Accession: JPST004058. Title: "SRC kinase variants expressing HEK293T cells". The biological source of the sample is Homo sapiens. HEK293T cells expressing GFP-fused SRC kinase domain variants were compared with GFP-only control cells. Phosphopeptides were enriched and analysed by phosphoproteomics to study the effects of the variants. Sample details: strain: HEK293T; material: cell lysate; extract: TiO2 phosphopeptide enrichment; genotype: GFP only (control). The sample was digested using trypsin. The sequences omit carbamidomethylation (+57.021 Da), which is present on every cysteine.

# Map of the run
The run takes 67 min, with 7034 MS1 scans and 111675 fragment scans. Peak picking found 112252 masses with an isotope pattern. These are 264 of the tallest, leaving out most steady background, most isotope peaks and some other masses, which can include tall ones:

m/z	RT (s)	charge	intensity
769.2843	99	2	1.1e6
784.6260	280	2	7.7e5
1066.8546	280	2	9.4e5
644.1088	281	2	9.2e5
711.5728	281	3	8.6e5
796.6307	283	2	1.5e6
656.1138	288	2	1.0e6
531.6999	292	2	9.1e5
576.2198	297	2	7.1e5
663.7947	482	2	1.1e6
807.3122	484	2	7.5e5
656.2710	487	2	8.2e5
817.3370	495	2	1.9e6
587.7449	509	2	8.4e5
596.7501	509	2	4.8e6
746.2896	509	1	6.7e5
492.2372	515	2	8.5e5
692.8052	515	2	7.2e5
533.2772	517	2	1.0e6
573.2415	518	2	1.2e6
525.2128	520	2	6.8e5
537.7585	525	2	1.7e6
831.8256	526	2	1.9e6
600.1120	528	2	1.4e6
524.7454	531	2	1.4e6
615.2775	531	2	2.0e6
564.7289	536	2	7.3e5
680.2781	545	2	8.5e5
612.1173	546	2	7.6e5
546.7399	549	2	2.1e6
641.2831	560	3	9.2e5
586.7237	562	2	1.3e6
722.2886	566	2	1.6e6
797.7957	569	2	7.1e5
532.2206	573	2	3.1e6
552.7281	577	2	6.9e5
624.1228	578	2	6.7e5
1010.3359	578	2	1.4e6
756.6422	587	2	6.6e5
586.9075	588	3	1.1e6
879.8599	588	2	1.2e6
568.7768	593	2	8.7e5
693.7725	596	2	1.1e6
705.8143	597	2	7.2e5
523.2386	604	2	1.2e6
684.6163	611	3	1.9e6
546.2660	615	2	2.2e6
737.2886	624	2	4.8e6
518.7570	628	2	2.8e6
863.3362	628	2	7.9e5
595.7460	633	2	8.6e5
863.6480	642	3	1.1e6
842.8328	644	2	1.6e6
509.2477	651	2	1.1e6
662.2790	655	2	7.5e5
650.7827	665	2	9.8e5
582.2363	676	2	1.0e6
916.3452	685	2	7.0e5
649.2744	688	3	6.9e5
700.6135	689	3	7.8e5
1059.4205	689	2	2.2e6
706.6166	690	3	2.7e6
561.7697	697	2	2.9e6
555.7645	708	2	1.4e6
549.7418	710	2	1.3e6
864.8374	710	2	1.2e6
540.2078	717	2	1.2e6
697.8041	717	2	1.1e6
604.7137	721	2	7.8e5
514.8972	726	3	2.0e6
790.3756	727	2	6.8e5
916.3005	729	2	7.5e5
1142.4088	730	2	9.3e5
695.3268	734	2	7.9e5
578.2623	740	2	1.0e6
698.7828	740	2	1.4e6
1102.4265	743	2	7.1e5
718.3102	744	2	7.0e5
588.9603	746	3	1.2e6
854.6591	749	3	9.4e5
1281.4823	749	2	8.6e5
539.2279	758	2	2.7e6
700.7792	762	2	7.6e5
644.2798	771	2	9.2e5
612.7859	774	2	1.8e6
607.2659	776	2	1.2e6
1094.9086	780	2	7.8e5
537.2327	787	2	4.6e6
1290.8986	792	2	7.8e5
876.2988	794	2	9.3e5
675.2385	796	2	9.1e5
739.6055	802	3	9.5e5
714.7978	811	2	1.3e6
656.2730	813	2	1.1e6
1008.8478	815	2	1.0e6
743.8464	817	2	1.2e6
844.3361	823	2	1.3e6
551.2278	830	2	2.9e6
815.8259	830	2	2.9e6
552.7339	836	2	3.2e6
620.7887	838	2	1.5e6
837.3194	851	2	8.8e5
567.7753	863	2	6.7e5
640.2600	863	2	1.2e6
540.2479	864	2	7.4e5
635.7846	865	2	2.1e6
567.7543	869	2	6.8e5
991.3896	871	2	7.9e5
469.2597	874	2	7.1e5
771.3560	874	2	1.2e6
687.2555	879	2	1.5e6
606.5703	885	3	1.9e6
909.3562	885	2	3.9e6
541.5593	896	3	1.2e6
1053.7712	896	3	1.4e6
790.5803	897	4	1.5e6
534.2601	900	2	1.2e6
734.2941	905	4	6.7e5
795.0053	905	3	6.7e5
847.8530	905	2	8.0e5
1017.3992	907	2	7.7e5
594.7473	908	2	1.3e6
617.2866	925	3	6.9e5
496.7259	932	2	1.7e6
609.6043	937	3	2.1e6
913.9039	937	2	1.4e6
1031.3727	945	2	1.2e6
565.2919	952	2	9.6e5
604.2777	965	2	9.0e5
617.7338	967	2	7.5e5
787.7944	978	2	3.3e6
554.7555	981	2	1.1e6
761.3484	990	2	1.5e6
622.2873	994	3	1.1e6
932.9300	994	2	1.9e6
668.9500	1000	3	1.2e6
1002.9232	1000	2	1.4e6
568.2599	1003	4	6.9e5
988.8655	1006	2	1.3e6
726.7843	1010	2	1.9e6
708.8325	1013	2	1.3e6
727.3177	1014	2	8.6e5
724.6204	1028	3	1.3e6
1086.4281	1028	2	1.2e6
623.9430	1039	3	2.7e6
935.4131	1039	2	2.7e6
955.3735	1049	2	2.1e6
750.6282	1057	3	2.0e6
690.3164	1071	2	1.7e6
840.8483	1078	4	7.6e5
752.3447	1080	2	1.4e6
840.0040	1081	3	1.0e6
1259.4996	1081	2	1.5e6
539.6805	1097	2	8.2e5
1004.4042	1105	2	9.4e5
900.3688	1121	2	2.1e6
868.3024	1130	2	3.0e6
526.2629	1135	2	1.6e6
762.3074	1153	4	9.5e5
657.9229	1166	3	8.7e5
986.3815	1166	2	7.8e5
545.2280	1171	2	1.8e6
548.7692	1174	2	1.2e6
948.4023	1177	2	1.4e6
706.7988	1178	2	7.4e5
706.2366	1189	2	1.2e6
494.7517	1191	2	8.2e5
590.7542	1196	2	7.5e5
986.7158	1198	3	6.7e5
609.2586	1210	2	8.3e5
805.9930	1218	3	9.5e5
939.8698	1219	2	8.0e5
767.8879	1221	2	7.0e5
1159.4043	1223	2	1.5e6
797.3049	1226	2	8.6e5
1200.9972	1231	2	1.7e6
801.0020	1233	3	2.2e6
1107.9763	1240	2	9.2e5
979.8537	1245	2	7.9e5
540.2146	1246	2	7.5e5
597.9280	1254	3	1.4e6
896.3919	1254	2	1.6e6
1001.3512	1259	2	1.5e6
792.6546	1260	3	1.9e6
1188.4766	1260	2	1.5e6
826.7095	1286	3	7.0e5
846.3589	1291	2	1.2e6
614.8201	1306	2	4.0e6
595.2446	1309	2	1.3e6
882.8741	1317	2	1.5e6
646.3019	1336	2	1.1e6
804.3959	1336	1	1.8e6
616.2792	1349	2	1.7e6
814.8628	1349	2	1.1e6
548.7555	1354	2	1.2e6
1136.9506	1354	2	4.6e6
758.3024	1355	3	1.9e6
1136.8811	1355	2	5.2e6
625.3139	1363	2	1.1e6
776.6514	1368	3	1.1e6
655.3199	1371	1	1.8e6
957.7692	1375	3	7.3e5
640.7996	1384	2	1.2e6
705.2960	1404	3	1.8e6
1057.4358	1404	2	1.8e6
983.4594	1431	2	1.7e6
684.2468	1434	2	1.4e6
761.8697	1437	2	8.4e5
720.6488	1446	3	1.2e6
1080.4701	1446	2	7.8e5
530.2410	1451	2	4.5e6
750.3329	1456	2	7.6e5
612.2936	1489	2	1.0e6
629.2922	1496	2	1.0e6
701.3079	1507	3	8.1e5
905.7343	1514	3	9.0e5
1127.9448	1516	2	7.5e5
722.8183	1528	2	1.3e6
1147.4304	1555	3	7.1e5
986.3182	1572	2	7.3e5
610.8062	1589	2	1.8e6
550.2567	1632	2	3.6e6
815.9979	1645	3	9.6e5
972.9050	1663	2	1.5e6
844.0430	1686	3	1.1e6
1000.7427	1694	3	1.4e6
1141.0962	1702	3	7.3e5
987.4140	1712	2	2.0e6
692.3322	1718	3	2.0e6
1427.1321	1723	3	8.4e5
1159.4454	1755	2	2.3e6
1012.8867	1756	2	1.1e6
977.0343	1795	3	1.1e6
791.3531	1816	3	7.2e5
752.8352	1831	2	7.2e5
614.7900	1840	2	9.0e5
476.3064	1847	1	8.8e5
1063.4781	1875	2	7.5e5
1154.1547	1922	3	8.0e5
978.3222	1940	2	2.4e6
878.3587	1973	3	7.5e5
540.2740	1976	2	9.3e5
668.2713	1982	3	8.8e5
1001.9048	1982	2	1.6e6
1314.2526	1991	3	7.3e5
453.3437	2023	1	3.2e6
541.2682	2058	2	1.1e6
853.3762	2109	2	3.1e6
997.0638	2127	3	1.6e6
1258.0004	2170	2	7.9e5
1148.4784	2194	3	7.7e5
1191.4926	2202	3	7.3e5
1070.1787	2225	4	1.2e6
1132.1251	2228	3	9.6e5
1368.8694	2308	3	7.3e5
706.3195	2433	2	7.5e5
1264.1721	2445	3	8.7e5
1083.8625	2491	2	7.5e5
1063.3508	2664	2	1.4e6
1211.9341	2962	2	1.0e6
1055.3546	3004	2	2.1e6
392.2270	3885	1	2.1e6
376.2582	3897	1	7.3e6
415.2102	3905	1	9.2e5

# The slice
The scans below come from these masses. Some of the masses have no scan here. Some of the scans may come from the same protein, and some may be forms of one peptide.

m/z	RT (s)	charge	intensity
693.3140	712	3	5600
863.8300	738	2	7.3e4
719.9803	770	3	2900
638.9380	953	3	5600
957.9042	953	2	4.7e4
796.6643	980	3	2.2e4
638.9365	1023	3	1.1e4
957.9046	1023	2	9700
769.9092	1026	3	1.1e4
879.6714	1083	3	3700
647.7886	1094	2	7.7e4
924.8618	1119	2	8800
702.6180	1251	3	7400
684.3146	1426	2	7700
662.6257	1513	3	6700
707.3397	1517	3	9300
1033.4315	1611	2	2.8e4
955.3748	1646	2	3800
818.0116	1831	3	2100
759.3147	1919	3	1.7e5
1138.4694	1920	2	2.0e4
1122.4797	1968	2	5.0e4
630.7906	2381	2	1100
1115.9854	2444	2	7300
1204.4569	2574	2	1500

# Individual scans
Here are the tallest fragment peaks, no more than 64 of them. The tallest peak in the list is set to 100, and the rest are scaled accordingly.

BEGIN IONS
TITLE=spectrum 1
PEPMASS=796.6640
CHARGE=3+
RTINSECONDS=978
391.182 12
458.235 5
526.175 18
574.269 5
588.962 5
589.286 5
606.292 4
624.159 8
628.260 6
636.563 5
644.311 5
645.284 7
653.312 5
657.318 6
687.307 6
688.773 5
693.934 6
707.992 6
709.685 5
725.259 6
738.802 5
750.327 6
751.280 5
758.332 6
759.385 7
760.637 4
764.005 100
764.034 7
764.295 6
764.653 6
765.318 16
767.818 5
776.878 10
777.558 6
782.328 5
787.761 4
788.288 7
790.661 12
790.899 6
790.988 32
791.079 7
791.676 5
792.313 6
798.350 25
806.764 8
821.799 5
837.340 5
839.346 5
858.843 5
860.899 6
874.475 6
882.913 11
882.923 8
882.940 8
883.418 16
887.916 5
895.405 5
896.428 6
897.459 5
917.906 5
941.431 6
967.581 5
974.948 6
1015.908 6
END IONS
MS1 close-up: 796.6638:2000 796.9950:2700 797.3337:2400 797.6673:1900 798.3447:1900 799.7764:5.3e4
Annotated peaks: 391.182 = y7^2+, 458.235 = y4, 526.175 = b5-H3PO4, 624.159 = b5, 644.311 = y6, 764.005 = prec-H3PO4^3+, 776.878 = y14^2+, 790.661 = prec-H2O^3+, 790.988 = prec-NH3^3+, 882.913 = y16^2+, 883.418 = y16^2+ iso1, 895.405 = y8, 974.948 = y18-H3PO4^2+
Rank 1: (-17.03)-QTES(+79.97)DPDADRTTLNHADHSSK
Est. probability: 80%
Runners-up: (-17.03)-QT(+79.97)ESDPDADRTTLNHADHSSK, 5%
These differ only in where the modification sits.

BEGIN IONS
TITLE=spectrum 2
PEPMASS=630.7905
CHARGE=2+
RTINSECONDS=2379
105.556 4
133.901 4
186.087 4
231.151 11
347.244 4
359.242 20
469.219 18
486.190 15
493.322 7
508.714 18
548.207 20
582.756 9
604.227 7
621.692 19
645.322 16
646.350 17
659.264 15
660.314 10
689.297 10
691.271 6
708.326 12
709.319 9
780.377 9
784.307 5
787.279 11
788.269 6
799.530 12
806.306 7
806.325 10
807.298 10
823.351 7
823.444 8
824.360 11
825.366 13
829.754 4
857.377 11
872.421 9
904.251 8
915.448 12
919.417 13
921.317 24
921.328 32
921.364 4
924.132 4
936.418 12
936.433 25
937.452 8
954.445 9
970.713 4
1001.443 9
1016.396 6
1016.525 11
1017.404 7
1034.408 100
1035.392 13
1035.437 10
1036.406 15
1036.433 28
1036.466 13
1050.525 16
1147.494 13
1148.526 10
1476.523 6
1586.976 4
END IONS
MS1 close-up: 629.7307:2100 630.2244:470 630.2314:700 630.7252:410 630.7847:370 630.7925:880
Annotated peaks: 691.271 = y5, 708.326 = y6-H3PO4, 806.306 = y6, 823.351 = y7-H3PO4, 915.448 = b8-H2O, 921.328 = y7, 936.433 = y8-H3PO4, 1016.396 = y8-H2O, 1017.404 = y8-H2O iso1, 1034.408 = y8, 1147.494 = y9
Rank 1: LLLDDSFET(+79.97)K
Est. probability: 90%
Runners-up: LLLDDS(+79.97)FETK, 10%
These differ only in where the modification sits.

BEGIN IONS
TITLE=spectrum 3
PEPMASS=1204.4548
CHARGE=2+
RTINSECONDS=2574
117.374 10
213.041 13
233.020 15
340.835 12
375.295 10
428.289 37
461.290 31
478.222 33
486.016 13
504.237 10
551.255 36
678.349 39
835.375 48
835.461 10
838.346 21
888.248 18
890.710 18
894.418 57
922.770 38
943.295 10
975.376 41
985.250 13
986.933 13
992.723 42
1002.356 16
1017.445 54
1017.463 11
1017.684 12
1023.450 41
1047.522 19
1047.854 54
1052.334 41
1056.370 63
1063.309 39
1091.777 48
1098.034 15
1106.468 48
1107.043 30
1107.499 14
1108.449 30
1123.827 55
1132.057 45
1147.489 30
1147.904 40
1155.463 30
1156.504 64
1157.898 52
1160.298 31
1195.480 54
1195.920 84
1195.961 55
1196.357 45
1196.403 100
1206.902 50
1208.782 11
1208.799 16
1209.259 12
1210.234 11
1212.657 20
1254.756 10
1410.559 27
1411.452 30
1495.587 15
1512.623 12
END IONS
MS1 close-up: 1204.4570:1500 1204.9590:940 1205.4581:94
Annotated peaks: 478.222 = y4, 678.349 = y6, 835.375 = b8, 894.418 = y8, 1023.450 = y9, 1047.854 = y18^2+, 1147.904 = y20^2+, 1155.463 = prec-H3PO4^2+, 1195.920 = prec-NH3^2+
Rank 1: LSLFSDGDSS(+79.97)ES(+79.97)EDTLSSSER
Est. probability: 30%
Runners-up: LSLFSDGDS(+79.97)S(+79.97)ESEDTLSSSER, 25%; LSLFSDGDS(+79.97)SES(+79.97)EDTLSSSER, 15%; LSLFS(+79.97)DGDSS(+79.97)ESEDTLSSSER, 5%
These differ only in where the modification sits.

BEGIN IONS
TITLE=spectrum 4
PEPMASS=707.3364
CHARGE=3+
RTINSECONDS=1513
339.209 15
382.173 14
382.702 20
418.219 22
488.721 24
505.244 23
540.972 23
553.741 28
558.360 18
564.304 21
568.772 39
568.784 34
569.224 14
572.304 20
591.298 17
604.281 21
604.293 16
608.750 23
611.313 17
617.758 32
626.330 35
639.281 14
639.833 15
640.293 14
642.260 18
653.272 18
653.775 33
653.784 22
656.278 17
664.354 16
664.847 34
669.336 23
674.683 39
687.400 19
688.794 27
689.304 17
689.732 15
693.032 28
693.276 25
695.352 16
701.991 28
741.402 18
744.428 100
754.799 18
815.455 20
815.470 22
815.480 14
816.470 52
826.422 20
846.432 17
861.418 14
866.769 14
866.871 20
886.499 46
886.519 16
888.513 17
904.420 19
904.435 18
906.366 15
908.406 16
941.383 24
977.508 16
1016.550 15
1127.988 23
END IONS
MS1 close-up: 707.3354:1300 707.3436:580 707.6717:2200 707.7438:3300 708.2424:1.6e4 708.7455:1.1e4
Annotated peaks: 558.360 = y6, 568.772 = b12-H3PO4^2+, 572.304 = y12^2+, 604.293 = b13-H3PO4^2+, 608.750 = b12-H2O^2+, 617.758 = b12^2+, 626.330 = b7, 653.272 = b13^2+, 664.354 = y14^2+, 674.683 = prec-H3PO4^3+, 687.400 = y7, 688.794 = b14^2+, 695.352 = b8-H3PO4, 744.428 = y8, 815.455 = y9, 866.871 = b18^2+, 886.499 = y10
Rank 1: AGGKPSQS(+79.97)PSQEAAGEAVLGAK
Est. probability: 80%
Runners-up: AGGKPS(+79.97)QSPSQEAAGEAVLGAK, 5%; AGGKPSQSPS(+79.97)QEAAGEAVLGAK, 5%
These differ only in where the modification sits.

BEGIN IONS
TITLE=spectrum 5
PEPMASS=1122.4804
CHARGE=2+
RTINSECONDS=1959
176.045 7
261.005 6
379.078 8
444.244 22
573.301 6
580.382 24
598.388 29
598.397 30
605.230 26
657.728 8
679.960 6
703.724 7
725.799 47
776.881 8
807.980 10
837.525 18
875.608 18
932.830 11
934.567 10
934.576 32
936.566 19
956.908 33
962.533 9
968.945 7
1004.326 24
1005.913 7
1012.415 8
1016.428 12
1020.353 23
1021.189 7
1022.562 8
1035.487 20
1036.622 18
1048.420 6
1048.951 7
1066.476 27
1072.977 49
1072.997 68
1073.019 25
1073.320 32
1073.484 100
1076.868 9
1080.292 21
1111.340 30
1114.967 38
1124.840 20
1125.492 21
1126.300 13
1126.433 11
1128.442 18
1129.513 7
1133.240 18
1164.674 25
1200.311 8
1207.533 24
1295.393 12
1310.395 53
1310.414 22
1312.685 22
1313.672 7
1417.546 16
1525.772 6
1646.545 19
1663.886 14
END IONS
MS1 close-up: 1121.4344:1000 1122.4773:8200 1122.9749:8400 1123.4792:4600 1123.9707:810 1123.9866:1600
Annotated peaks: 598.388 = y5, 837.525 = y8, 934.576 = y9, 1073.484 = prec-H3PO4^2+, 1080.292 = b8, 1111.340 = b9-H3PO4, 1164.674 = y11, 1310.395 = b10, 1646.545 = b14
Rank 1: RES(+79.97)ES(+79.97)ESDETPPAAPQLIK
Est. probability: 30%
Runners-up: RESES(+79.97)ES(+79.97)DETPPAAPQLIK, 30%; RES(+79.97)ESES(+79.97)DETPPAAPQLIK, 25%
These differ only in where the modification sits.

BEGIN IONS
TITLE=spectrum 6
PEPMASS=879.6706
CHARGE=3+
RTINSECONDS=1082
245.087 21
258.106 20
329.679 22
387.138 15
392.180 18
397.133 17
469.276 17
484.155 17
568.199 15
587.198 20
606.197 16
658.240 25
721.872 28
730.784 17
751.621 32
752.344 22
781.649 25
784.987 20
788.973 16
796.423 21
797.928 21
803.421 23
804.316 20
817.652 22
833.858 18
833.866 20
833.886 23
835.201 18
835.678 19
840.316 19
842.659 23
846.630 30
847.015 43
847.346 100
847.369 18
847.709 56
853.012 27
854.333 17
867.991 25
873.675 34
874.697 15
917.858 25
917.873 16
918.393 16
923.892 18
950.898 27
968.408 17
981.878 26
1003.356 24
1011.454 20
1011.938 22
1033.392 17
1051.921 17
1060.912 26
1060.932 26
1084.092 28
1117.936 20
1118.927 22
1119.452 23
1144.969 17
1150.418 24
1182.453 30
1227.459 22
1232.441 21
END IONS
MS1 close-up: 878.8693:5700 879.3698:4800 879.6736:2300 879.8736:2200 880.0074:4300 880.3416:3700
Annotated peaks: 587.198 = b6-H3PO4, 658.240 = b7-H3PO4, 817.652 = y23^3+, 833.858 = y16^2+, 847.015 = prec-H3PO4^3+, 847.346 = prec-H3PO4^3+ iso1, 873.675 = prec-H2O^3+, 968.408 = y19-NH3^2+, 1003.356 = b21^2+, 1117.936 = y21^2+, 1150.418 = b23^2+, 1182.453 = y22^2+
Rank 1: DASEDS(+79.97)AQSGSEGGSGHASAHYMYR
Est. probability: 20%
Runners-up: DASEDSAQS(+79.97)GSEGGSGHASAHYMYR, 20%; DASEDSAQSGSEGGSGHAS(+79.97)AHYMYR, 20%; DASEDSAQSGSEGGSGHASAHY(+79.97)MYR, 10%
These differ only in where the modification sits.

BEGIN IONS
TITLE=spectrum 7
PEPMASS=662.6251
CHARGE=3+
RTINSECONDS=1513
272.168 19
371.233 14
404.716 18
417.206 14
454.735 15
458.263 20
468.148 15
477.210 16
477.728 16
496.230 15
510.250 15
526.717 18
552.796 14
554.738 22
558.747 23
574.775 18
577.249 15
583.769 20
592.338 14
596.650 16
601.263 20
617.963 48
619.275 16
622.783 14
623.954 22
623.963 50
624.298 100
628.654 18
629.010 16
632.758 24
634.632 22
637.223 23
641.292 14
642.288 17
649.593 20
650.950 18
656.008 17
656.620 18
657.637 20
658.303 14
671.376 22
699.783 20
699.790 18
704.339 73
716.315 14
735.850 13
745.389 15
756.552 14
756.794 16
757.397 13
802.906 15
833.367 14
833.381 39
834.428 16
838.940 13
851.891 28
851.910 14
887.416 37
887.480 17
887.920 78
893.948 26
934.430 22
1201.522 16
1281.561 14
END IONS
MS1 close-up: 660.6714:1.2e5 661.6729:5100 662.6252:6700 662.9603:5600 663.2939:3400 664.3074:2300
Annotated peaks: 272.168 = y2, 371.233 = y3, 458.263 = y4, 477.728 = b9-H3PO4^2+, 526.717 = b9^2+, 577.249 = b10^2+, 632.758 = b11-H2O^2+, 656.620 = prec-H2O^3+, 704.339 = y6, 833.381 = y7, 934.430 = y8
Rank 1: RLAAQES(+79.97)SETEDMSVPR
Est. probability: 50%
Runners-up: RLAAQESS(+79.97)ETEDMSVPR, 40%
These differ only in where the modification sits.

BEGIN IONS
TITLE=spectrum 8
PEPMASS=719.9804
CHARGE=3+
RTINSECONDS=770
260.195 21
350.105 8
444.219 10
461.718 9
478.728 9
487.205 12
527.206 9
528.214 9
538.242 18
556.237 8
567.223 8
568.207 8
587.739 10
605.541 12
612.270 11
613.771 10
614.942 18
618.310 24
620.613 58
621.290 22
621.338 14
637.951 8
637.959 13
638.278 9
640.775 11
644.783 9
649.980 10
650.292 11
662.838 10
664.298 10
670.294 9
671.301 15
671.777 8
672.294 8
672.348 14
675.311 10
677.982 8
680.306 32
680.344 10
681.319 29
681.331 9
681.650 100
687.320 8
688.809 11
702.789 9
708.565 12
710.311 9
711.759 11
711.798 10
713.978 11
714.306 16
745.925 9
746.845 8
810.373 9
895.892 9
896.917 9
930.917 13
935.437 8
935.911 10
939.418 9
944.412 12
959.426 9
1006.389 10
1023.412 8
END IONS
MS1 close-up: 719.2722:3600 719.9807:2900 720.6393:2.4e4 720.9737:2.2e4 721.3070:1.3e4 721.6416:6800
Annotated peaks: 260.195 = y2, 350.105 = b3-H2O, 487.205 = y8-H2O^2+, 618.310 = y5, 664.298 = b12-H3PO4^2+, 681.331 = y11^2+, 687.320 = prec-H3PO4^3+, 713.978 = prec-H2O^3+, 714.306 = prec-NH3^3+, 810.373 = y13^2+, 895.892 = y15^2+, 930.917 = y16-NH3^2+, 939.418 = y16^2+
Rank 1: LS(+79.97)SGNEENKKEEDNDEIK
Est. probability: 80%
Runners-up: LSS(+79.97)GNEENKKEEDNDEIK, 10%
These differ only in where the modification sits.

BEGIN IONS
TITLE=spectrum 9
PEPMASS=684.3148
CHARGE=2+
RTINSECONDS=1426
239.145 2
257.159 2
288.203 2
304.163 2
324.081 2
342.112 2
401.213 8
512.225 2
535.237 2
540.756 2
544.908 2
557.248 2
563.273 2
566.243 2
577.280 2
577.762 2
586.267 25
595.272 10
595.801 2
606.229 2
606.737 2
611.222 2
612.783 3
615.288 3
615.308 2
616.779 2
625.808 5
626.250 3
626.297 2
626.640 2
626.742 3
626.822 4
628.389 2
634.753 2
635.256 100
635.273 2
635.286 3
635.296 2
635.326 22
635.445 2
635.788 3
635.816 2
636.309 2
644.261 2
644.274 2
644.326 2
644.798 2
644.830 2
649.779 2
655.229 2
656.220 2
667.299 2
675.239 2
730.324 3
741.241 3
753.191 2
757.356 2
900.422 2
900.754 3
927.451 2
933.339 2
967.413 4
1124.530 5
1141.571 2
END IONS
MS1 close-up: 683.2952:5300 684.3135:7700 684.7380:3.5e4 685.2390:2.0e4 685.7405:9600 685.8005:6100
Annotated peaks: 257.159 = b2, 304.163 = y2, 401.213 = y3, 635.326 = prec-H3PO4^2+, 741.241 = b6, 927.451 = y8-NH3, 967.413 = b8
Rank 1: KQS(+79.97)DSDLIPER
Est. probability: 60%
Runners-up: KQSDS(+79.97)DLIPER, 35%
These differ only in where the modification sits.

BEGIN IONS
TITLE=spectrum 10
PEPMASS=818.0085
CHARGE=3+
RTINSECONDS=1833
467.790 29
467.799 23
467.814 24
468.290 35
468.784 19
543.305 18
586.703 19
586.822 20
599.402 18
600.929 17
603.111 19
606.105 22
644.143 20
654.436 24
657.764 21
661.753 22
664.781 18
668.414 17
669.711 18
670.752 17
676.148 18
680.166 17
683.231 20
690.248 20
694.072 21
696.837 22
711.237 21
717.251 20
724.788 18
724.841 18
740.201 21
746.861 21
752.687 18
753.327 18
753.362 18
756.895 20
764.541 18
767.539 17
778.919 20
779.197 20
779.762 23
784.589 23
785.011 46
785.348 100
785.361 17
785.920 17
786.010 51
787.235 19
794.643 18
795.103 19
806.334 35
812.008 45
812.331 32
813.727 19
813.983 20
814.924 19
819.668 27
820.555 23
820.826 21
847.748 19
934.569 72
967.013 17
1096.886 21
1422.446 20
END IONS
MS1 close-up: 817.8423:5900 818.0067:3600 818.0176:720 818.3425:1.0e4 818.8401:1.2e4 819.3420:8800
Annotated peaks: none
Rank 1: unknown

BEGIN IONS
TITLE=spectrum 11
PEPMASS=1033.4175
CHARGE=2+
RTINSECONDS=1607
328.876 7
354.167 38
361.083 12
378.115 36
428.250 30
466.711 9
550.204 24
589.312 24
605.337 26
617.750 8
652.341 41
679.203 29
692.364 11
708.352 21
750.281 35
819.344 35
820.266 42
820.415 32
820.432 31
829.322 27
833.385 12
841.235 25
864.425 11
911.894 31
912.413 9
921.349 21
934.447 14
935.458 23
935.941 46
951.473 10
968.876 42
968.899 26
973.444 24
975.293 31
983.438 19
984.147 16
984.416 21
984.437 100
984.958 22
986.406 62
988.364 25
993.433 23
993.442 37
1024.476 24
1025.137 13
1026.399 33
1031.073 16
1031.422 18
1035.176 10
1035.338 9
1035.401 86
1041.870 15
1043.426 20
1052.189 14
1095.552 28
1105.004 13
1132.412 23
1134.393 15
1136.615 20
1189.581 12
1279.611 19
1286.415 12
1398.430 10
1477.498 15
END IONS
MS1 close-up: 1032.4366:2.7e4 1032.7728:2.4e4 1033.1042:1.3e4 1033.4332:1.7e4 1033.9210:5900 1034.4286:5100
Annotated peaks: 589.312 = y5, 652.341 = b6-NH3, 819.344 = b7-NH3, 833.385 = y7, 934.447 = y8, 984.437 = prec-H3PO4^2+, 1132.412 = b9, 1477.498 = b12
Rank 1: RLAAQES(+79.97)S(+79.97)ETEDMSVPR
Est. probability: 55%

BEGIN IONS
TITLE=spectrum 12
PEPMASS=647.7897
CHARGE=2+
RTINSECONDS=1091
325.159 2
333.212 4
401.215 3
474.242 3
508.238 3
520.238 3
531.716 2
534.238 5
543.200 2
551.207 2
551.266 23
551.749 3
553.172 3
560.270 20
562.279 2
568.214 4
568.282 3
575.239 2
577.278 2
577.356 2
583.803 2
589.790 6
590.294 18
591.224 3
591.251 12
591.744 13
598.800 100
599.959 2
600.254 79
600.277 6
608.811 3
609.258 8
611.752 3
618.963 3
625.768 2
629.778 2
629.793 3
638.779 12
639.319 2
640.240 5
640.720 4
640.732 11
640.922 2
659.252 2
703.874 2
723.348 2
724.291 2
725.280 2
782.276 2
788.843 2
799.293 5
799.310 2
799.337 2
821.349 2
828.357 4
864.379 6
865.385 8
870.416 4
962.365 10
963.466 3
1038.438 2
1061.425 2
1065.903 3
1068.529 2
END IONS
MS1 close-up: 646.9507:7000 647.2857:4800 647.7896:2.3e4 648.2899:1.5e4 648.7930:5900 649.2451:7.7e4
Annotated peaks: 333.212 = y3, 474.242 = b4-H3PO4, 598.800 = prec-H3PO4^2+, 638.779 = prec-H2O^2+, 659.252 = b5, 723.348 = y7, 864.379 = b8-H3PO4, 870.416 = y8, 962.365 = b8, 1061.425 = b9
Rank 1: RTS(+79.97)FSTSDVSK
Est. probability: 70%
Runners-up: RT(+79.97)SFSTSDVSK, 30%
These differ only in where the modification sits.

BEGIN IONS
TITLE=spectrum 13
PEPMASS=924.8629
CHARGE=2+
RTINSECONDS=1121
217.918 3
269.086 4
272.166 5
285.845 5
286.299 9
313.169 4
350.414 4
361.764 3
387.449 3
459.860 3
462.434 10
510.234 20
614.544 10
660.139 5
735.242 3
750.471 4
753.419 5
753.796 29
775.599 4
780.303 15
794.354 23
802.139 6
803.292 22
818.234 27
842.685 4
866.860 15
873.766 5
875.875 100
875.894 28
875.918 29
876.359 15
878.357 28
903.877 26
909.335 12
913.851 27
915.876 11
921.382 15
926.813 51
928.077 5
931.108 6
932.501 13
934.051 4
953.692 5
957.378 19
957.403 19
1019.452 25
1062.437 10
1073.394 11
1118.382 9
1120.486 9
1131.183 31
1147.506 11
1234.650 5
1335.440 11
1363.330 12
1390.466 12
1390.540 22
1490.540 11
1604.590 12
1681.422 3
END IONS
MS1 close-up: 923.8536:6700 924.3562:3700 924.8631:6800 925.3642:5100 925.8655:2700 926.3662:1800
Annotated peaks: 510.234 = y9^2+, 875.875 = prec-H3PO4^2+, 1019.452 = y9, 1062.437 = b10-H3PO4, 1073.394 = b9, 1120.486 = y10
Rank 1: S(+79.97)MSVDETDKSPCEAGR
Est. probability: 50%

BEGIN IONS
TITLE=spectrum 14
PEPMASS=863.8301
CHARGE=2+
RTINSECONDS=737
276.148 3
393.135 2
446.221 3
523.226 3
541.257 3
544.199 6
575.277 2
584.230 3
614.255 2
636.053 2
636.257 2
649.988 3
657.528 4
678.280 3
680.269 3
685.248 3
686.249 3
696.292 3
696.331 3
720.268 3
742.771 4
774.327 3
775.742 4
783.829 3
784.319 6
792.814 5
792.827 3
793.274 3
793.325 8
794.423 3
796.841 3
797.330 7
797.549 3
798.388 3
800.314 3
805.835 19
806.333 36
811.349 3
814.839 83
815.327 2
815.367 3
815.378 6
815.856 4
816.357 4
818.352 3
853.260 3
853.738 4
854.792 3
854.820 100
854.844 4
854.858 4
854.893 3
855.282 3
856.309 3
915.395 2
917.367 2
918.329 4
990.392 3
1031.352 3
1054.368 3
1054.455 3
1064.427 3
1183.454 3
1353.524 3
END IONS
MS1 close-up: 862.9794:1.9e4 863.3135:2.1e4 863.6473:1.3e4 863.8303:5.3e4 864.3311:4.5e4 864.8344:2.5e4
Annotated peaks: 446.221 = y4-H3PO4, 544.199 = y4, 575.277 = y5-H3PO4, 636.257 = y12-H3PO4^2+, 678.280 = b6-NH3, 685.248 = y12^2+, 793.325 = b7-NH3, 818.352 = y8-H3PO4, 854.820 = prec-NH3^2+, 1031.352 = y9
Rank 1: ELNSNHDGADET(+79.97)SEK as its M+1 isotope
Est. probability: 40%
Runners-up: S(+79.97)GWRDWVDTS(+79.97)TEK, 5%; S(+79.97)GWRDWVDTST(+79.97)EK, 5%

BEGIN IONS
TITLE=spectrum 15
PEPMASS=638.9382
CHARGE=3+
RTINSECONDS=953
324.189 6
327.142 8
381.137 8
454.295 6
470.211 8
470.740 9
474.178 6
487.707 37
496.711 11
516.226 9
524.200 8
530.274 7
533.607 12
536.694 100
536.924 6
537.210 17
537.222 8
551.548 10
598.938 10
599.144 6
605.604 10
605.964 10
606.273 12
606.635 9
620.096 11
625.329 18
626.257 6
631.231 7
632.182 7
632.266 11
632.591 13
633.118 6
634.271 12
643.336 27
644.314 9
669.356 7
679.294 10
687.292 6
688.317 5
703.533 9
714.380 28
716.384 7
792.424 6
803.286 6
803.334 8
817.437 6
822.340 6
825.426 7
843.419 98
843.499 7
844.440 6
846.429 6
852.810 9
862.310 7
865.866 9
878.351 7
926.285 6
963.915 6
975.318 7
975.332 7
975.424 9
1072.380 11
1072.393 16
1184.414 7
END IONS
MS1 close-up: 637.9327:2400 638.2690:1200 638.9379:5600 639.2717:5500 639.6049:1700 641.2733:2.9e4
Annotated peaks: 470.740 = b10^2+, 487.707 = y10-H3PO4^2+, 536.694 = y10^2+, 606.273 = prec-H3PO4^3+, 625.329 = b7-H2O, 631.231 = y5, 634.271 = b14-NH3^2+, 643.336 = b7, 714.380 = b8, 803.286 = y7, 843.419 = b9, 975.332 = y9, 1072.380 = y10
Rank 1: KAGLESGAEPGDGDS(+79.97)DTTK
Est. probability: 55%
Runners-up: KAGLESGAEPGDGDSDT(+79.97)TK, 20%; KAGLESGAEPGDGDSDTT(+79.97)K, 15%
These differ only in where the modification sits.

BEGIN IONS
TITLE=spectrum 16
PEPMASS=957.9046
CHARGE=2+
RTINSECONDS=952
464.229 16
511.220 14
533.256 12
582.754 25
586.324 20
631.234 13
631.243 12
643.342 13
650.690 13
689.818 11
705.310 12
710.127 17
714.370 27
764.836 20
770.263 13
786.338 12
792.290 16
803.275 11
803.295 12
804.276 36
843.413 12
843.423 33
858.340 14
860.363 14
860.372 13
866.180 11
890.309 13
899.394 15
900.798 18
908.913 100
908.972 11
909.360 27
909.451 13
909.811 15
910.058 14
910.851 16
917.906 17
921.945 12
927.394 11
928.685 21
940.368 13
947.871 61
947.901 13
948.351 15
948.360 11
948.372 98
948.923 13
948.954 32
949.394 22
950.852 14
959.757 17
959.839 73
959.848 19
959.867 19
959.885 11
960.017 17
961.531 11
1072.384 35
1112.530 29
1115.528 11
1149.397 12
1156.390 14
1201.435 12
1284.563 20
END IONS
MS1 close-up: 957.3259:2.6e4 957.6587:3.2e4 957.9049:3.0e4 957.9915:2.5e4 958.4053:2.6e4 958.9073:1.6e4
Annotated peaks: 464.229 = y4, 533.256 = y5-H3PO4, 586.324 = b6, 631.234 = y5, 643.342 = b7, 705.310 = y7-H3PO4, 714.370 = b8, 803.275 = y7, 843.423 = b9, 858.340 = y17^2+, 908.913 = prec-H3PO4^2+, 949.394 = prec-NH3^2+, 1072.384 = y10, 1112.530 = b12, 1201.435 = y11, 1284.563 = b14
Rank 1: KAGLESGAEPGDGDS(+79.97)DTTK
Est. probability: 55%
Runners-up: KAGLESGAEPGDGDSDT(+79.97)TK, 20%; KAGLESGAEPGDGDSDTT(+79.97)K, 5%
These differ only in where the modification sits.

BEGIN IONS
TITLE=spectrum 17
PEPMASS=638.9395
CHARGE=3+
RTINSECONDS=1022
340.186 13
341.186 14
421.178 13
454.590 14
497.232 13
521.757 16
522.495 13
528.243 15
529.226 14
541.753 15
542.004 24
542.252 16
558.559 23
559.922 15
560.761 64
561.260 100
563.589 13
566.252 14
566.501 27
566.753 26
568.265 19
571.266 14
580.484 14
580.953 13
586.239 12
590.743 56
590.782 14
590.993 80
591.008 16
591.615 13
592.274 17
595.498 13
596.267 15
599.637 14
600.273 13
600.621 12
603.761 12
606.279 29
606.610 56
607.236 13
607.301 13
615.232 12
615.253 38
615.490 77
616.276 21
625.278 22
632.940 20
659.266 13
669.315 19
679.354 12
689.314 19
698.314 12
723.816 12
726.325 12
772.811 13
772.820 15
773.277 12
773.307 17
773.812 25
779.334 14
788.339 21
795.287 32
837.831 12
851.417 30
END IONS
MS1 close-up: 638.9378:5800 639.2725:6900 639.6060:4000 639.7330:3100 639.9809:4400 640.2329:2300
Annotated peaks: 340.186 = y6^2+, 497.232 = b6-H3PO4, 558.559 = y16^3+, 560.761 = y11^2+, 568.265 = b7-H3PO4, 606.279 = prec-H3PO4^3+, 606.610 = prec-H3PO4^3+ iso1, 616.276 = y12-H2O^2+, 625.278 = y12^2+, 632.940 = prec-H2O^3+, 679.354 = y6, 689.314 = y14^2+, 723.816 = y15-H3PO4^2+, 772.811 = y15^2+, 773.307 = y15^2+ iso1, 773.812 = y15^2+ iso2, 788.339 = y16-H3PO4^2+, 795.287 = b8, 851.417 = y8
Rank 1: AGLES(+79.97)GAEPGDGDSDTTKK
Est. probability: 90%

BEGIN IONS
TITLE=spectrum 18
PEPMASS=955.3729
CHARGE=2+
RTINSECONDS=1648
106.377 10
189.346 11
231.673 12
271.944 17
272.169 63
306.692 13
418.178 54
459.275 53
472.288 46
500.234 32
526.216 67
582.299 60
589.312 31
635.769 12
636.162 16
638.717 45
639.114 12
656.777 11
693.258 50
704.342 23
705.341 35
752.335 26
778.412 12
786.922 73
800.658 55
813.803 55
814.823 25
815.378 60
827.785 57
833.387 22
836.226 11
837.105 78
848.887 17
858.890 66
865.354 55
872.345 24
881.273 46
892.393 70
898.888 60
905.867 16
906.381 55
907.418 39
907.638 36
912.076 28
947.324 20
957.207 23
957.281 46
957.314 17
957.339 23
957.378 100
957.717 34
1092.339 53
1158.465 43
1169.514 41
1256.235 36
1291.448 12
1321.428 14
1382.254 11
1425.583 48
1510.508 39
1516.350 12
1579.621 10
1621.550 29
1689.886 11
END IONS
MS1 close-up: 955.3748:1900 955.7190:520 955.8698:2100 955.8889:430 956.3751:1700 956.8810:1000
Annotated peaks: 272.169 = y2, 582.299 = b6-H3PO4, 589.312 = y5, 704.342 = y6, 815.378 = y7-H2O, 827.785 = y13^2+, 833.387 = y7, 906.381 = prec-H3PO4^2+, 1321.428 = b11, 1621.550 = b14-NH3
Rank 1: LAAQES(+79.97)S(+79.97)ETEDMSVPR
Est. probability: 55%
Runners-up: LAAQES(+79.97)SET(+79.97)EDMSVPR, 25%; LAAQESS(+79.97)ET(+79.97)EDMSVPR, 5%
These differ only in where the modification sits.

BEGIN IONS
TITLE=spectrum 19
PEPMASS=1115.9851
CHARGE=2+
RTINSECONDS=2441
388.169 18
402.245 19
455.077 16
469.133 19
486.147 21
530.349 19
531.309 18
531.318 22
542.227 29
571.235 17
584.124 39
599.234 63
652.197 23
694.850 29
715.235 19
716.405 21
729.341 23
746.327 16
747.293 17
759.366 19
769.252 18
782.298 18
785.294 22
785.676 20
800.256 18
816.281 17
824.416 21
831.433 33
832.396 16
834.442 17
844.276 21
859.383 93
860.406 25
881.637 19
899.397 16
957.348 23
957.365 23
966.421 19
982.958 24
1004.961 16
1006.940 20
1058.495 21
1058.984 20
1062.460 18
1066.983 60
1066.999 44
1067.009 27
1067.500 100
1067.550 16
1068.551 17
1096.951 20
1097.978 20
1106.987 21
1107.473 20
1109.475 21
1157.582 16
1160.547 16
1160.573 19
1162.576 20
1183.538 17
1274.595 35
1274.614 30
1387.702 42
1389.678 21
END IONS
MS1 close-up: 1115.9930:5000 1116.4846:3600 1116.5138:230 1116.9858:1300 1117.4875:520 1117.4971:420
Annotated peaks: 402.245 = y4, 455.077 = b4, 486.147 = b5-H3PO4, 584.124 = b5, 599.234 = b6-H3PO4, 716.405 = y7, 759.366 = y15-NH3^2+, 816.281 = a7, 824.416 = y16^2+, 831.433 = y8, 844.276 = b7, 859.383 = b8-H3PO4, 957.365 = b8, 1066.999 = prec-H3PO4^2+, 1067.500 = prec-H3PO4^2+ iso1, 1106.987 = prec-H2O^2+, 1107.473 = prec-NH3^2+, 1160.573 = y11, 1274.614 = y13, 1387.702 = y14
Rank 1: GS(+79.97)DDELFLGGSNQDSVQGLGR
Est. probability: 90%

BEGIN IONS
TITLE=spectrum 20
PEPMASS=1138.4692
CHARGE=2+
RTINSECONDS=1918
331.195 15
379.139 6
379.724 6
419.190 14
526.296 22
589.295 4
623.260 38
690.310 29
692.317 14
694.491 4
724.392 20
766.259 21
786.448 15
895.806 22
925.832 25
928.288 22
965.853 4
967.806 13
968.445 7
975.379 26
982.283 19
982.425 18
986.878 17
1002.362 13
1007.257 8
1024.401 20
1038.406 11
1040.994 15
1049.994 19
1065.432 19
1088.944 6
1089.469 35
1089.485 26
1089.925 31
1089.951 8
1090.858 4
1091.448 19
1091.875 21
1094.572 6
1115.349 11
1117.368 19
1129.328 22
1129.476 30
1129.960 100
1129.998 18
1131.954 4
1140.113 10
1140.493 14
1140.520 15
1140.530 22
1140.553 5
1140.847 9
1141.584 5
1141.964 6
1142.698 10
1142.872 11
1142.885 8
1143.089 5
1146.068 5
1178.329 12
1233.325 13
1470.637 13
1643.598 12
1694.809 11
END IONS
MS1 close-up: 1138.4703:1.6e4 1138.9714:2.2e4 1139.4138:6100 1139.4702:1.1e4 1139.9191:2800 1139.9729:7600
Annotated peaks: 623.260 = b4, 786.448 = y7, 986.878 = y16-H2O^2+, 1002.362 = b7, 1065.432 = b17^2+, 1089.485 = prec-H3PO4^2+, 1117.368 = b8, 1129.476 = prec-H2O^2+, 1129.960 = prec-NH3^2+
Rank 1: ERRT(+79.97)PS(+79.97)DDEEDNLFAPPK
Est. probability: 90%

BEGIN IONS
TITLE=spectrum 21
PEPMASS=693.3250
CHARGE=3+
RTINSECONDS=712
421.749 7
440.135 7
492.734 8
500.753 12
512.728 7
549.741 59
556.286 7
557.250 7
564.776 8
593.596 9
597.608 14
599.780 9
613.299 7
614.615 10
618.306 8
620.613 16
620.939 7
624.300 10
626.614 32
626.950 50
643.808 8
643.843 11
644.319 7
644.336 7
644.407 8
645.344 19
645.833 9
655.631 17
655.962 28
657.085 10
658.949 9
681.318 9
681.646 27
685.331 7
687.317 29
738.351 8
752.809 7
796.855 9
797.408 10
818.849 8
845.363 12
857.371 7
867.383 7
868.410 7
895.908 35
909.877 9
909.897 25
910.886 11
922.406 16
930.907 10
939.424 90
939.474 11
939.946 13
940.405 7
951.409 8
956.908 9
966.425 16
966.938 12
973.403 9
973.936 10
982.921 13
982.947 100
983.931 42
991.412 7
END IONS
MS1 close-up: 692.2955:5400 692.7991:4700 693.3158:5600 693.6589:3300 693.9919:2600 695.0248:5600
Annotated peaks: 597.608 = y15^3+, 599.780 = b11-H2O^2+, 618.306 = y5, 624.300 = y10^2+, 626.614 = y16^3+, 626.950 = y16^3+ iso1, 681.318 = y11^2+, 687.317 = prec-H2O^3+, 845.363 = b15^2+, 867.383 = y14^2+, 895.908 = y15^2+, 909.877 = b16^2+, 930.907 = y16-NH3^2+, 939.424 = y16^2+, 966.425 = b17^2+, 973.403 = y8-H2O, 973.936 = y17-H2O^2+, 982.947 = y17^2+, 991.412 = y8
Rank 1: LSSGNEENKKEEDNDEIK
Est. probability: 99%

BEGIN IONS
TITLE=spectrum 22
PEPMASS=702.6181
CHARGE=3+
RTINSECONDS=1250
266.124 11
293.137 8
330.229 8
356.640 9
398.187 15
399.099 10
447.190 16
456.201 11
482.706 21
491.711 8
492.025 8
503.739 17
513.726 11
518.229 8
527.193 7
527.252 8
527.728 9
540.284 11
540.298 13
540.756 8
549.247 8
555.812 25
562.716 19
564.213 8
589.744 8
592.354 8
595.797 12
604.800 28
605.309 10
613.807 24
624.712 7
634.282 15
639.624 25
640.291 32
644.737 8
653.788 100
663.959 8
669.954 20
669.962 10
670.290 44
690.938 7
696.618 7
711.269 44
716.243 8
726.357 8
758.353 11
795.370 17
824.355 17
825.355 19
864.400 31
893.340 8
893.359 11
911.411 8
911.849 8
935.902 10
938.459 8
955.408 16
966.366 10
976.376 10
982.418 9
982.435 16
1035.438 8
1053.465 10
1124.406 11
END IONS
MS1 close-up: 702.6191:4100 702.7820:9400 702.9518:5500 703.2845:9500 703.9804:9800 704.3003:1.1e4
Annotated peaks: 266.124 = b2, 398.187 = y7-H3PO4^2+, 447.190 = b8-H2O^2+, 456.201 = b8^2+, 482.706 = b9-H2O^2+, 491.711 = b9^2+, 513.726 = y9-H3PO4^2+, 518.229 = b10-H2O^2+, 527.193 = y8^2+, 540.284 = y4, 549.247 = y10-H3PO4^2+, 562.716 = y9^2+, 669.954 = prec-H3PO4^3+, 670.290 = prec-H3PO4^3+ iso1, 696.618 = prec-H2O^3+, 711.269 = b6, 726.357 = y6, 795.370 = y7-H3PO4, 824.355 = b7, 893.359 = y7, 911.849 = y16-H2O^2+, 935.902 = y17-H3PO4^2+, 955.408 = y8-H3PO4, 966.366 = b17^2+, 976.376 = y17-NH3^2+, 982.418 = b9, 1035.438 = b10-H2O, 1053.465 = b10, 1124.406 = y9
Rank 1: HQQDSDLSAACS(+79.97)DADLHR
Est. probability: 99%

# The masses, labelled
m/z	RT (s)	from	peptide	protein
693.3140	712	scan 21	LSSGNEENKKEEDNDEIK	CHORDC1
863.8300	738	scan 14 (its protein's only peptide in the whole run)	ELNSNHDGADET(+79.97)SEK as its M+1 isotope (only a guess)	SET, if the peptide is right (rests on one peptide)
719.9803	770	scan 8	LS(+79.97)SGNEENKKEEDNDEIK (site uncertain)	CHORDC1
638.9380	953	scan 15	KAGLESGAEPGDGDS(+79.97)DTTK (site uncertain)	DKC1
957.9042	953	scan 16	KAGLESGAEPGDGDS(+79.97)DTTK (uncertain)	DKC1, if the peptide is right
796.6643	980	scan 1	(-17.03)-QTES(+79.97)DPDADRTTLNHADHSSK (site uncertain)	EHBP1
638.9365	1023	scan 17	AGLES(+79.97)GAEPGDGDSDTTKK	DKC1
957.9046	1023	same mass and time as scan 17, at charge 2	AGLES(+79.97)GAEPGDGDSDTTKK	DKC1
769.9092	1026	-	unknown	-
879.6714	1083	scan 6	DASEDS(+79.97)AQSGSEGGSGHASAHYMYR (only a guess)	HIC2, if the peptide is right
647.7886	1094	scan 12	RTS(+79.97)FSTSDVSK (site uncertain)	MYO9B
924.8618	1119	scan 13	S(+79.97)MSVDETDKSPCEAGR (only a guess)	COBLL1, if the peptide is right
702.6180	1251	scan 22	HQQDSDLSAACS(+79.97)DADLHR	USP42
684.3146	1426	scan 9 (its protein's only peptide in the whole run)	KQS(+79.97)DSDLIPER (site uncertain)	TBC1D14 (rests on one peptide)
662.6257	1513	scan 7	RLAAQES(+79.97)SETEDMSVPR (site uncertain)	WASHC2A
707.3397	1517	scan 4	AGGKPSQS(+79.97)PSQEAAGEAVLGAK (site uncertain)	ABL1
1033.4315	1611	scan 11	RLAAQES(+79.97)S(+79.97)ETEDMSVPR (uncertain)	WASHC2A, if the peptide is right
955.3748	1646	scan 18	LAAQES(+79.97)S(+79.97)ETEDMSVPR (site uncertain)	WASHC2A
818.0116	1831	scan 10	unknown	-
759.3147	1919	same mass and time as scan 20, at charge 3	ERRT(+79.97)PS(+79.97)DDEEDNLFAPPK	WASHC2A (or a close relative)
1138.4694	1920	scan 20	ERRT(+79.97)PS(+79.97)DDEEDNLFAPPK	WASHC2A (or a close relative)
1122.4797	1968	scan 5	RES(+79.97)ES(+79.97)ESDETPPAAPQLIK (site uncertain)	DKC1
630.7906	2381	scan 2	LLLDDSFET(+79.97)K (site uncertain)	PIK3C2A
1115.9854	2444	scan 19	GS(+79.97)DDELFLGGSNQDSVQGLGR	HIC2
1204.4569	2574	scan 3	LSLFSDGDSS(+79.97)ES(+79.97)EDTLSSSER (only a guess)	VRK3, if the peptide is right

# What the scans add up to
- Scans 5, 15 and 17: 3 peptides of H/ACA ribonucleoprotein complex subunit DKC1 (DKC1, O60832). These scans cover residues 449-467 and 480-499 of its 514 residues. Scan 16 may belong here too.
- Scans 7, 18 and 20: 3 peptides of WASH complex subunit 2A (WASHC2A, Q641Q2). These scans cover residues 328-345 and 1047-1063 of its 1341 residues. 1 of the peptides could also come from a close relative. Scan 11 may belong here too.